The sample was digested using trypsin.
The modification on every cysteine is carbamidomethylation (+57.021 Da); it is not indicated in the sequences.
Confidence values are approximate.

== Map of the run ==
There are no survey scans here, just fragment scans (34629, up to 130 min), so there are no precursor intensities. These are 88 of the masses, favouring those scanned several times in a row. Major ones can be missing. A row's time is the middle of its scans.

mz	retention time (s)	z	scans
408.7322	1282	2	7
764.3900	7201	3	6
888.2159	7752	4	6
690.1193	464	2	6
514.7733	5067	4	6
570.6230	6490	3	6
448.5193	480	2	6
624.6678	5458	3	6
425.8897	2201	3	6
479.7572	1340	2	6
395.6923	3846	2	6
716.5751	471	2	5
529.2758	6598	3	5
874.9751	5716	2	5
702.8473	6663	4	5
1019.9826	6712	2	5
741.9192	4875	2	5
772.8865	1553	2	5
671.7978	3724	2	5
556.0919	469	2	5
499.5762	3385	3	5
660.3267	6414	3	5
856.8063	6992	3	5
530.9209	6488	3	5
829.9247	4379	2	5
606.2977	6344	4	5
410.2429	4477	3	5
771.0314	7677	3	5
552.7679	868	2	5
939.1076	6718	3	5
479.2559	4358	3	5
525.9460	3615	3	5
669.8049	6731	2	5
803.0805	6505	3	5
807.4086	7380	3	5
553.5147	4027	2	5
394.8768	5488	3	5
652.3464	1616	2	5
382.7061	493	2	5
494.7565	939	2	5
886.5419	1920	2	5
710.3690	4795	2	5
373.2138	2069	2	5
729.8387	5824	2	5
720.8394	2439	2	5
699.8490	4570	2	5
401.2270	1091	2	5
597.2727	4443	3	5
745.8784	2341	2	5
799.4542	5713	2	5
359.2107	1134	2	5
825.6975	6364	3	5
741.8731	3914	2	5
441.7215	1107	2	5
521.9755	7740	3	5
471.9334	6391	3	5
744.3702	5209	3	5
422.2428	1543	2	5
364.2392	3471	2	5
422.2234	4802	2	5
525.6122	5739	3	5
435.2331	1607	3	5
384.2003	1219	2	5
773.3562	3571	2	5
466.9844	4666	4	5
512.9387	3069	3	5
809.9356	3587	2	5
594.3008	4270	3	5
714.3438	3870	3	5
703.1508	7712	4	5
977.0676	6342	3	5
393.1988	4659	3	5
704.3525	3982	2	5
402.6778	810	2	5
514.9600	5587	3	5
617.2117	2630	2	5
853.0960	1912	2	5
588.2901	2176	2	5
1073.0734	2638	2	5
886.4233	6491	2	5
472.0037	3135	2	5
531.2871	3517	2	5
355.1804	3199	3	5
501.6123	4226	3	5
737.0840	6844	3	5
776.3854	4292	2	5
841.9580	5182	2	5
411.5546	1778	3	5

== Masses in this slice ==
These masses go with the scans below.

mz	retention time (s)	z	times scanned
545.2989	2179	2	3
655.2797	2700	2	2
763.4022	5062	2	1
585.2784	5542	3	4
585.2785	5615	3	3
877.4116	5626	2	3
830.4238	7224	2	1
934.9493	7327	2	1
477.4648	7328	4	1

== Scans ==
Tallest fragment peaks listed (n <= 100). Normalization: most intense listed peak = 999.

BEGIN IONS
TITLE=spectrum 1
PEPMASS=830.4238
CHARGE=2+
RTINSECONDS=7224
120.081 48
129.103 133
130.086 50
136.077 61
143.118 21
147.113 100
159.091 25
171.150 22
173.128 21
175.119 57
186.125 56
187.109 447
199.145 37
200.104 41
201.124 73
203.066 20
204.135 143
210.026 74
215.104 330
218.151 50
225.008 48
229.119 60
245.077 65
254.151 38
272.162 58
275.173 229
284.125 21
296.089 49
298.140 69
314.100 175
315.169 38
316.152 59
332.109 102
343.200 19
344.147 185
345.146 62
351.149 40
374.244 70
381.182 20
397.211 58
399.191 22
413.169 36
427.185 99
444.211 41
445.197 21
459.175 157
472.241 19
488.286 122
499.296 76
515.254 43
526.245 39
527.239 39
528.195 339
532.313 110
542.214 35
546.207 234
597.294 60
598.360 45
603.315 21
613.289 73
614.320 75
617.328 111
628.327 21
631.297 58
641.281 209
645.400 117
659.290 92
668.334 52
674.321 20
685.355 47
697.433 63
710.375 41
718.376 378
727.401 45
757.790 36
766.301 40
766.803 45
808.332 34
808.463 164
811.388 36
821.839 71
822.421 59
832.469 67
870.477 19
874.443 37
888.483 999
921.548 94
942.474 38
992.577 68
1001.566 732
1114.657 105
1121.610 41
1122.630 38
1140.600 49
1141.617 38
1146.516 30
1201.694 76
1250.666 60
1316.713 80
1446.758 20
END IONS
Fragment assignments: y1 +K at 147.11, y2 +G at 204.14, y3 +A at 275.17, y4 +V at 374.24, y5 +N at 488.29, y6 +E at 617.33, y7 +T at 718.38, y9 +GI at 888.48, y10 +I at 1001.57, y11 +I at 1114.66, y12 +S at 1201.69, y13 +D at 1316.71, b2 +DV at 215.10, b3 +E at 344.15, b4 +D at 459.18, b5 +S at 546.21, b6 +I at 659.29, b9 +IGI at 942.47, y1-18 at 129.10, y1-17 at 130.09, y9-18 at 870.48, b5-18 at 528.20, b6-18 at 641.28, b8-18 at 811.39, a2 at 187.11, a3 at 316.15, a6 at 631.30, int SI-28 at 173.13, int SI at 201.12, int DS at 203.07, int VE at 229.12, int ED at 245.08, int GIT-18 at 254.15, int GIT at 272.16, int EDS-18 at 314.10, int EDS at 332.11, int TENV at 444.21, int EDSI at 445.20
Interpretation: DVEDSIIGITENVAGK
Assignment confidence: 99%
Other candidates: none
Apparently also in the isolation window: GKDVVVVGGGNSAVEEALYLSNLAK [z=3] - b2 at 186.13, y2 at 218.15, y5 at 532.31, b6 at 598.36, y6 at 645.40, y7 at 808.46, y8 at 921.55, y9 at 992.58, b13 at 1140.60, y11 at 1250.67

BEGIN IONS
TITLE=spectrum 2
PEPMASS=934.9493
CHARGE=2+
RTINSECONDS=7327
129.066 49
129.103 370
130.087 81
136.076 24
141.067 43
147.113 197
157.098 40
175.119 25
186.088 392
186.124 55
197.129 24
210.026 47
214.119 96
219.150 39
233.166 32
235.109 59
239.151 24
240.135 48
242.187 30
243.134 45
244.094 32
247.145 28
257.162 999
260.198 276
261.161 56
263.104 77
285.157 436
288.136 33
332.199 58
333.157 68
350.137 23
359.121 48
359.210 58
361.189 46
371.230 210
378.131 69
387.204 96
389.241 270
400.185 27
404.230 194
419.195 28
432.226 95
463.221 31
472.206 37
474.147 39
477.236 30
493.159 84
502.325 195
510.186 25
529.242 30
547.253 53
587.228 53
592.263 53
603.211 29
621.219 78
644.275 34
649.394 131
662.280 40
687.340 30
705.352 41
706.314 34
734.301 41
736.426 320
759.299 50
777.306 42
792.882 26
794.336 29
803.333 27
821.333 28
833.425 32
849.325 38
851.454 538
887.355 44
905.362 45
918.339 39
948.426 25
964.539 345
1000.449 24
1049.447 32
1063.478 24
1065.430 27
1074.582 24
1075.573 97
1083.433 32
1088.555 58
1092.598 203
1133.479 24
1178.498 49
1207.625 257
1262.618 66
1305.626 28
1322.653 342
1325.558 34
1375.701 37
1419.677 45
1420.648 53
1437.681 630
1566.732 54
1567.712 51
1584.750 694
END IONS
Fragment assignments: y1 +K at 147.11, y2 +L at 260.20, y3 +E at 389.24, y4 +I at 502.33, y5 +F at 649.39, y6 +S at 736.43, y7 +D at 851.45, y8 +I at 964.54, y9 +Q at 1092.60, y10 +D at 1207.63, y11 +D at 1322.65, y12 +D at 1437.68, y13 +F at 1584.75, y13^2 at 792.88, b2 +AG at 129.07, b3 +G at 186.09, b4 +V at 285.16, b5 +F at 432.23, b6 +D at 547.25, b7 +D at 662.28, b8 +D at 777.31, b9 +Q at 905.36, b11 +ID at 1133.48, y1-18 at 129.10, y1-17 at 130.09, y2-18 at 242.19, y3-18 at 371.23, y9-18 at 1074.58, y9-17 at 1075.57, y11-17 at 1305.63, y12-18 at 1419.68, y12-17 at 1420.65, y13-18 at 1566.73, y13-17 at 1567.71, b6-18 at 529.24, b7-18 at 644.28, b8-18 at 759.30, b9-18 at 887.36, b10-18 at 1000.45, a4 at 257.16, a5 at 404.23, int GV at 157.10, int GGV at 214.12, int VF-28 at 219.15, int SF at 235.11, int IE at 243.13, int DQ at 244.09, int VF at 247.15, int FD at 263.10, int DSF at 350.14, int DDQ at 359.12, int GGVF at 361.19, int FDD at 378.13, int GVFD at 419.20, int IDSF at 463.22, int DDQI at 472.21, int DDDQ at 474.15, int SFIE at 477.24, int FDDD at 493.16
Interpretation: AGGVFDDDQIDSFIELK
Assignment confidence: 99%
Other candidates: none
Apparently also in the isolation window: FLAYISSPEAMDVWLK [z=2] - b2 at 261.16, b3 at 332.20, y9 at 1088.56, y11 at 1262.62, y12 at 1375.70

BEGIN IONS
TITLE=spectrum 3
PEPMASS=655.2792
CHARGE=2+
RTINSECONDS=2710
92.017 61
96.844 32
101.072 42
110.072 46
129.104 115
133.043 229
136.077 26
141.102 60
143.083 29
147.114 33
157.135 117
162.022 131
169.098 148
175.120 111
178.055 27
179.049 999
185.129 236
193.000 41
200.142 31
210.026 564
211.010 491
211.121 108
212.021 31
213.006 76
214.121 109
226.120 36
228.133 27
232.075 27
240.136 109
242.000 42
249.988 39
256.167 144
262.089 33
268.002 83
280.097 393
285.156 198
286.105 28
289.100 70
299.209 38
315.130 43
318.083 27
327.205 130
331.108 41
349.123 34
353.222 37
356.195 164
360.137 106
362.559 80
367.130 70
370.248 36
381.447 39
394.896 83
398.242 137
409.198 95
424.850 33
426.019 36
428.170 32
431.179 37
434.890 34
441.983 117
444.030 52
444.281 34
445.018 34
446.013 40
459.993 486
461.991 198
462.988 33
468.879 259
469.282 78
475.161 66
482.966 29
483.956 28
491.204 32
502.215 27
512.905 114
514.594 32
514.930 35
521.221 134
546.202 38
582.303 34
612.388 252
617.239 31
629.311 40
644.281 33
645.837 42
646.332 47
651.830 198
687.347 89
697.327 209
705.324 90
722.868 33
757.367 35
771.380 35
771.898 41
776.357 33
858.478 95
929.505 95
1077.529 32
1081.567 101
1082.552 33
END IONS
Fragment assignments: y1 +C at 179.05, y2 +T at 280.10, y3 +S at 367.13, b2 +IA at 185.13, b3 +A at 256.17, b4 +A at 327.21, b5 +A at 398.24, b6 +A at 469.28, b7 +C at 629.31, b8 +Q at 757.37, y2-18 at 262.09, y3-18 at 349.12, a2 at 157.14, a4 at 299.21, a5 at 370.25, int AAA at 214.12, int AAAA at 285.16, int QAD at 315.13, int ACQ at 360.14, int CQAD at 475.16, imm(Q) at 101.07, imm(C(cam)) at 133.04
Interpretation: IAAAAACQADSTC
Assignment confidence: 99%
Other candidates: none

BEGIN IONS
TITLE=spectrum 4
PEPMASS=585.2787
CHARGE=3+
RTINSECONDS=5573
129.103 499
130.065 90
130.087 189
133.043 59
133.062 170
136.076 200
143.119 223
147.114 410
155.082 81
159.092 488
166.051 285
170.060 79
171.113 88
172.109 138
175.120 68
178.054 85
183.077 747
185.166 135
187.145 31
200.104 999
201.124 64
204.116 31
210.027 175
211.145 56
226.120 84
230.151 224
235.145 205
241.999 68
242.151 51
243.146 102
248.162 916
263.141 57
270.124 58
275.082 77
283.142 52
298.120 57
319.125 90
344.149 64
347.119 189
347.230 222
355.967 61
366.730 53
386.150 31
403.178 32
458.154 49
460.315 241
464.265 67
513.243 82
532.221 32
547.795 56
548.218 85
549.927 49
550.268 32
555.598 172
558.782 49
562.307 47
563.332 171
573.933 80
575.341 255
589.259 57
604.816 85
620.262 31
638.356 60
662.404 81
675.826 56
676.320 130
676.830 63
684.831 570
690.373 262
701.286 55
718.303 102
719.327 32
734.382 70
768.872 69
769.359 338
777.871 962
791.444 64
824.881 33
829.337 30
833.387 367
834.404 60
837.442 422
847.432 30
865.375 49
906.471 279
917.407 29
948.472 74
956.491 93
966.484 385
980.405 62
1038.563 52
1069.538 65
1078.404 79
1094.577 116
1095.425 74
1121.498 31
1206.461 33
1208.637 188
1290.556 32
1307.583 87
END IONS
Fragment assignments: y1 +K at 147.11, y2 +T at 248.16, y3 +V at 347.23, y4 +L at 460.32, y5 +D at 575.34, y6 +D at 690.37, y7 +F at 837.44, y8 +E at 966.48, y9 +K at 1094.58, y9^2 at 547.80, y10^2 +N at 604.82, y11^2 +C at 684.83, y12^2 +W at 777.87, b2 +AQ at 200.10, b7 at 917.41, y1-18 at 129.10, y1-17 at 130.09, y2-18 at 230.15, y8-18 at 948.47, y11-18^2 at 675.83, y11-17^2 at 676.32, y12-18^2 at 768.87, y12-17^2 at 769.36, y13-17^2 at 833.39, b2-17 at 183.08, a2 at 172.11, int VT at 201.12, int NK at 243.15, int CN at 275.08, int WC-28 at 319.13, int DDL at 344.15, int WC at 347.12, int CNK at 403.18, int CNKE at 532.22, int WCNK at 589.26, imm(C(cam)) at 133.04, imm(W) at 159.09
Interpretation: AQWCNKEFDDLVTK
Assignment confidence: 99%
Other candidates: none

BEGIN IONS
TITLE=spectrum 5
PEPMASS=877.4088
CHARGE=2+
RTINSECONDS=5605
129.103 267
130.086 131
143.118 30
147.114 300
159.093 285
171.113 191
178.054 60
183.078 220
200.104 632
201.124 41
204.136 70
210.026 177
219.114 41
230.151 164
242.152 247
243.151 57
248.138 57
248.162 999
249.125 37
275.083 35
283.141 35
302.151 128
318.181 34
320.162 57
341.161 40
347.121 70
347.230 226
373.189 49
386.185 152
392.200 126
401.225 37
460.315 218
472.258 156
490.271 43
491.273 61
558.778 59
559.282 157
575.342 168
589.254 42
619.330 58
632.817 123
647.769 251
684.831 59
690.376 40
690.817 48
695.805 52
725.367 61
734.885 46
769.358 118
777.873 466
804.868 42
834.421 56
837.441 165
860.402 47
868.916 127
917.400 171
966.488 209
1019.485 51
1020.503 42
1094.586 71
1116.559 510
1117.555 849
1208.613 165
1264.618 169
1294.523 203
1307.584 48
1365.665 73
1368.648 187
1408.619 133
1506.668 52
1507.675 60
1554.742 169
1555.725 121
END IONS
Same neutral mass as scan 4, in a different charge state. Shared peaks include that scan's y4, y5, y6, y7, y8, y9, y11^2 and y12^2.
Fragment assignments: y1 +K at 147.11, y2 +T at 248.16, y3 +V at 347.23, y4 +L at 460.32, y5 +D at 575.34, y6 +D at 690.38, y7 +F at 837.44, y8 +E at 966.49, y9 +K at 1094.59, y10 +N at 1208.61, y11 +C at 1368.65, y11^2 at 684.83, y12 +W at 1554.74, y12^2 at 777.87, b2 +AQ at 200.10, b3 +W at 386.19, b7 at 917.40, b10 +FDD at 1294.52, b10^2 at 647.77, b12 +LV at 1506.67, y1-18 at 129.10, y1-17 at 130.09, y2-18 at 230.15, y12-17^2 at 769.36, b2-17 at 183.08, b11-17^2 at 695.81, precursor-17^2 at 868.92, int VT at 201.12, int CN at 275.08, int WC at 347.12, int WCNK at 589.25, imm(W) at 159.09, b12 M+1 at 1507.68
Interpretation: AQWCNKEFDDLVTK
Assignment confidence: 90%
Other candidates: none
Apparently also in the isolation window: AVAFTFPGQGSQAVGMGK [z=2] - b2 at 171.11, y2 at 204.14, b3 at 242.15, y4 at 392.20, b5 at 490.27, y9 at 834.42, y12 at 1116.56

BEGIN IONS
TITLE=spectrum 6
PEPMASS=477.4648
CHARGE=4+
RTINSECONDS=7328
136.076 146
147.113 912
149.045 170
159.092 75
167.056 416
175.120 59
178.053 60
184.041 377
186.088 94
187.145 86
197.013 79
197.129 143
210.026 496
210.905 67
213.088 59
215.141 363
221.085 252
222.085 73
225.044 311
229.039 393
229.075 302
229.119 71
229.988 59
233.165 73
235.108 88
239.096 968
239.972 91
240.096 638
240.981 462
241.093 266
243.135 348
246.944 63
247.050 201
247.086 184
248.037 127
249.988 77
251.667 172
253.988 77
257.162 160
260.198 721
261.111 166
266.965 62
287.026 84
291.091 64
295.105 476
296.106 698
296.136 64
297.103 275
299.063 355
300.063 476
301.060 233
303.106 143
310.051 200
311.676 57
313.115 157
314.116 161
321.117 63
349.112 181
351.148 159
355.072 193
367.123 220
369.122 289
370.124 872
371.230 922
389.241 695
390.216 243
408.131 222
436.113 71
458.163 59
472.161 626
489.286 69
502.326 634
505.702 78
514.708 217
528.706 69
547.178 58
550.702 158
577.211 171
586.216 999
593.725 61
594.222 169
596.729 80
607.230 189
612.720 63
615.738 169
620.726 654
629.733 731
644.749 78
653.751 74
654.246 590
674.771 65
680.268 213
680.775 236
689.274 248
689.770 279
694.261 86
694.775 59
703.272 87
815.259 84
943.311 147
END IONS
Fragment assignments: y1 +K at 147.11, y2 +L at 260.20, y3 +E at 389.24, y4 +I at 502.33, y4^2 at 251.67, b3 +AGG at 186.09, b8 at 815.26, b9 +Q at 943.31, y3-18 at 371.23
Interpretation: AGGVFDDDQIDSFIELK plus a calcium ion in place of two protons (+37.947 Da), site not determined
Assignment confidence: 40%
Other candidates: none

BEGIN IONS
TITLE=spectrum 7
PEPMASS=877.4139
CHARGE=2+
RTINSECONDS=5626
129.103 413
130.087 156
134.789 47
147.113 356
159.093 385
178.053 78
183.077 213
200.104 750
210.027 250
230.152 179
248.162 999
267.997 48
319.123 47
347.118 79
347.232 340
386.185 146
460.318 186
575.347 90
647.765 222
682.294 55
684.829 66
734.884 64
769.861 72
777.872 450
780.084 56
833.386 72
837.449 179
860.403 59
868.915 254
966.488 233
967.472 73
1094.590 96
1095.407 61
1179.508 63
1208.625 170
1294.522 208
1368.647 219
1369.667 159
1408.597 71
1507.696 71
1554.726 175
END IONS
The same neutral mass as scan 4, in a different charge state. Shared peaks include that scan's y3, y4, y5, y7, y8, y9, y11^2 and y12^2.
Fragment assignments: y1 +K at 147.11, y2 +T at 248.16, y3 +V at 347.23, y4 +L at 460.32, y5 +D at 575.35, y7 +FD at 837.45, y8 +E at 966.49, y9 +K at 1094.59, y10 +N at 1208.63, y11 +C at 1368.65, y11^2 at 684.83, y12 +W at 1554.73, y12^2 at 777.87, b2 +AQ at 200.10, b3 +W at 386.19, b9 at 1179.51, b10 +D at 1294.52, b10^2 at 647.77, y1-18 at 129.10, y1-17 at 130.09, y2-18 at 230.15, y13-17^2 at 833.39, b2-17 at 183.08, precursor-17^2 at 868.92, int WC-28 at 319.12, int WC at 347.12, imm(W) at 159.09
Interpretation: AQWCNKEFDDLVTK
Assignment confidence: 99%
Other candidates: none

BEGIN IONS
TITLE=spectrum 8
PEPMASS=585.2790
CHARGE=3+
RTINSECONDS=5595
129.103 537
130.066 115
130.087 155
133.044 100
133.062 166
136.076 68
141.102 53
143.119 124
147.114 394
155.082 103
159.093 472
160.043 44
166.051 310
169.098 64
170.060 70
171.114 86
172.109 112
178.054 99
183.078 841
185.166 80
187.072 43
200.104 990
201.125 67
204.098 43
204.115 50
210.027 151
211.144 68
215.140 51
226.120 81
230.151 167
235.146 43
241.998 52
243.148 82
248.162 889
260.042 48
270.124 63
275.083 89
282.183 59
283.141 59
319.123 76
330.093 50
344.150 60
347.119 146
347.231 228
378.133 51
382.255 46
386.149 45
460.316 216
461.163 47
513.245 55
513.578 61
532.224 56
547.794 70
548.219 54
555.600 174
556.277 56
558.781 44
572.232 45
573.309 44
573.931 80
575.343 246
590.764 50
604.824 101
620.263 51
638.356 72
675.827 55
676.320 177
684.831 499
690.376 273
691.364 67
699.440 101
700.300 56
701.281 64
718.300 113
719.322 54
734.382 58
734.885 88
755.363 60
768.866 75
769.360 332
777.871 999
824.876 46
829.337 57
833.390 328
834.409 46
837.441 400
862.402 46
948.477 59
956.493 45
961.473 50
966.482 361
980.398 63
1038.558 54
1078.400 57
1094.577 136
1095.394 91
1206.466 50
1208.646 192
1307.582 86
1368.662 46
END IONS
Same precursor as scan 4 and at about the same time. Recurring here: that scan's y5, y6, y7, y8, y9, y9^2, y11^2 and y12^2.
Fragment assignments: y1 +K at 147.11, y2 +T at 248.16, y3 +V at 347.23, y4 +L at 460.32, y5 +D at 575.34, y6 +D at 690.38, y7 +F at 837.44, y8 +E at 966.48, y9 +K at 1094.58, y9^2 at 547.79, y11 +CN at 1368.66, y11^2 at 684.83, y12^2 +W at 777.87, b2 +AQ at 200.10, y1-18 at 129.10, y1-17 at 130.09, y2-18 at 230.15, y8-18 at 948.48, y11-18^2 at 675.83, y11-17^2 at 676.32, y12-18^2 at 768.87, y12-17^2 at 769.36, y13-17^2 at 833.39, b2-17 at 183.08, a2 at 172.11, int VT at 201.13, int NK at 243.15, int CN at 275.08, int WC-28 at 319.12, int DDL at 344.15, int WC at 347.12, int FDD at 378.13, int WCN at 461.16, int CNKE at 532.22, imm(C(cam)) at 133.04, imm(W) at 159.09
Interpretation: AQWCNKEFDDLVTK
Assignment confidence: 99%
Other candidates: none

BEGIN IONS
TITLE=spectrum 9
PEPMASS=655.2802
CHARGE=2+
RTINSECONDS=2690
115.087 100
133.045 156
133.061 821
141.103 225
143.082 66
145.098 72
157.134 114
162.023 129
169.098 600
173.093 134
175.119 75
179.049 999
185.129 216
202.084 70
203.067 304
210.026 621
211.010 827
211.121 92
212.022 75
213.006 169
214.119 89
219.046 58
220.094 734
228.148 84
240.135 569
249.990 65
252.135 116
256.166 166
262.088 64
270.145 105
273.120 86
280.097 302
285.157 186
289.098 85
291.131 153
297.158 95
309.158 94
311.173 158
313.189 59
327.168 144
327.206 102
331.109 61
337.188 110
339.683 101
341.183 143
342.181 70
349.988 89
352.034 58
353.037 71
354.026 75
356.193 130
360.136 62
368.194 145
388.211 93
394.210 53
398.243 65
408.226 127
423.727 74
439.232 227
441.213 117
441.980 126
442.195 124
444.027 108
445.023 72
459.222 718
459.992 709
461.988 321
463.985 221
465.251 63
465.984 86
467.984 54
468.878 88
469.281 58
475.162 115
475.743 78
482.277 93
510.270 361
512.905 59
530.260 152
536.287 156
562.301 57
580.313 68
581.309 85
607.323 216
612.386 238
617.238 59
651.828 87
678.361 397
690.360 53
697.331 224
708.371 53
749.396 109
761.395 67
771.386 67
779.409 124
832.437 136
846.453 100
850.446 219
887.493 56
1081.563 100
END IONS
The same precursor as scan 3 and at about the same time. Shared peaks include scan 3's b2, b3, b4, b5, b6, y1 and y2.
Fragment assignments: y1 +C at 179.05, y2 +T at 280.10, b2 +IA at 185.13, b3 +A at 256.17, b4 +A at 327.21, b5 +A at 398.24, b6 +A at 469.28, y2-18 at 262.09, a2 at 157.13, imm(C(cam)) at 133.05
Interpretation: IAAAAACQADSTC
Assignment confidence: 90%
Other candidates: none

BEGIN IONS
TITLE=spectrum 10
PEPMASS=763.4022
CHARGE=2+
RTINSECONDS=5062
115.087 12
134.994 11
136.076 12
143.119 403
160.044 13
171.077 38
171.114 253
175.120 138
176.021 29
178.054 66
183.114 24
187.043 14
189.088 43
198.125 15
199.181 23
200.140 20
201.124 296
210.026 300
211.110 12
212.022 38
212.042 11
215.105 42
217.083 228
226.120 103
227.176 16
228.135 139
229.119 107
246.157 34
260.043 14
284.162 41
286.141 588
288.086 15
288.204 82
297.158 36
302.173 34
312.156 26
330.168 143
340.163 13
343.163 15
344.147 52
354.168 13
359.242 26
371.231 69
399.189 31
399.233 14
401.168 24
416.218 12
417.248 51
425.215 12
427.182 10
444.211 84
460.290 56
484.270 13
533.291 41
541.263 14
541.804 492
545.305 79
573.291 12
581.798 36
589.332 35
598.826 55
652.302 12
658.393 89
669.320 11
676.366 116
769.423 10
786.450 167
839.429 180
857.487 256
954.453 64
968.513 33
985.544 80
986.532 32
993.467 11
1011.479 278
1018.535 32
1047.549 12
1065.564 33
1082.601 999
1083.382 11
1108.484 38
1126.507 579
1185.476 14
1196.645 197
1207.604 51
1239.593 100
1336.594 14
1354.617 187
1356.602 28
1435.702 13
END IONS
Fragment assignments: y1 +R at 175.12, y2 +L at 288.20, y3 +E at 417.25, y4 +Q at 545.31, y5 +L at 658.39, y6 +Q at 786.45, y7 +A at 857.49, y8 +Q at 985.54, y9 +P at 1082.60, y9^2 at 541.80, y10 +N at 1196.65, y10^2 at 598.83, b2 +TD at 217.08, b3 +I at 330.17, b4 +N at 444.21, b5 +P at 541.26, b6 +Q at 669.32, y3-18 at 399.23, y6-17 at 769.42, y8-17 at 968.51, y8-18^2 at 484.27, y9-17^2 at 533.29, b3-18 at 312.16, b4-17 at 427.18, b6-17 at 652.30, a2 at 189.09, a3 at 302.17, a4 at 416.22, int PQ-28 at 198.13, int IN-28 at 200.14, int DI-28 at 201.12, int PQ at 226.12, int IN at 228.14, int DI at 229.12, int PQA at 297.16, int NPQ at 340.16, int DIN at 343.16, int PQAQ at 425.22
Interpretation: TDINPQAQLQELR
Assignment confidence: 99%
Other candidates: none
Apparently also in the isolation window: AVDIDGDYSETLAR [z=2] - b2 at 171.11, y2 at 246.16, b3 at 286.14, y3 at 359.24, y4 at 460.29, y5 at 589.33, y6 at 676.37, y7 at 839.43, y8 at 954.45, y9 at 1011.48, y10 at 1126.51, y11 at 1239.59, y12 at 1354.62

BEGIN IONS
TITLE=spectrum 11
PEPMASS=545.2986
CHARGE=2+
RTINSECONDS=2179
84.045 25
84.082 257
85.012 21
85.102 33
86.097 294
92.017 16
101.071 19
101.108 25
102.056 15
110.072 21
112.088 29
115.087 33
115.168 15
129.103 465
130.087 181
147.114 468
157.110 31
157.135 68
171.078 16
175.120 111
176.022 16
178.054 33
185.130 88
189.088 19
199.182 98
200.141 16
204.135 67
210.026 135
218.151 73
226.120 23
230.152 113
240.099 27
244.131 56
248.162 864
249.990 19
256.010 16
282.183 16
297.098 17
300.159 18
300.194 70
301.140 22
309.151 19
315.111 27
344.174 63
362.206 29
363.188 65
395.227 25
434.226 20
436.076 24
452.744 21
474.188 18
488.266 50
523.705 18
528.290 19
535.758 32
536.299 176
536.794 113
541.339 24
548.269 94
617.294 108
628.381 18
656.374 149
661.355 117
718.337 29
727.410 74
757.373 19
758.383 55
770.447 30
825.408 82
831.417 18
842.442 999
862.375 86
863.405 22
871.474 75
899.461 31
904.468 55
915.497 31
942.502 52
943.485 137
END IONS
Fragment assignments: y1 +K at 147.11, y2 +G at 204.14, y4 +SA at 362.21, y6 +GE at 548.27, y7 +L at 661.36, y8^2 +K at 395.23, y9 +D at 904.47, y9^2 at 452.74, y10^2 +A at 488.27, b2 +LA at 185.13, b3 +D at 300.16, b5 +KL at 541.34, b7 +GE at 727.41, b10 +SAG at 942.50, y1-18 at 129.10, y1-17 at 130.09, b9-18^2 at 434.23, a2 at 157.14, precursor-17^2 at 536.30, imm(E-18) at 84.05, imm(K-17) at 84.08, imm(L/I) at 86.10, imm(K) at 101.11, imm(E) at 102.06
Interpretation: LADKLGESAGK at M+1
Assignment confidence: 90%
Other candidates: none

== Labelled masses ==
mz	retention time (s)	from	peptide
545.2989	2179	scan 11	LADKLGESAGK at M+1
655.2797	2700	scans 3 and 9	IAAAAACQADSTC
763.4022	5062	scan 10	TDINPQAQLQELR
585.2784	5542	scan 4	AQWCNKEFDDLVTK
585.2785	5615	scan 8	AQWCNKEFDDLVTK
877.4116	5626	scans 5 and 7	AQWCNKEFDDLVTK
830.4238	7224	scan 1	DVEDSIIGITENVAGK
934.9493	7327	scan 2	AGGVFDDDQIDSFIELK
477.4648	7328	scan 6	AGGVFDDDQIDSFIELK with a calcium ion in place of two protons (+37.947 Da); the site is not settled (only a guess)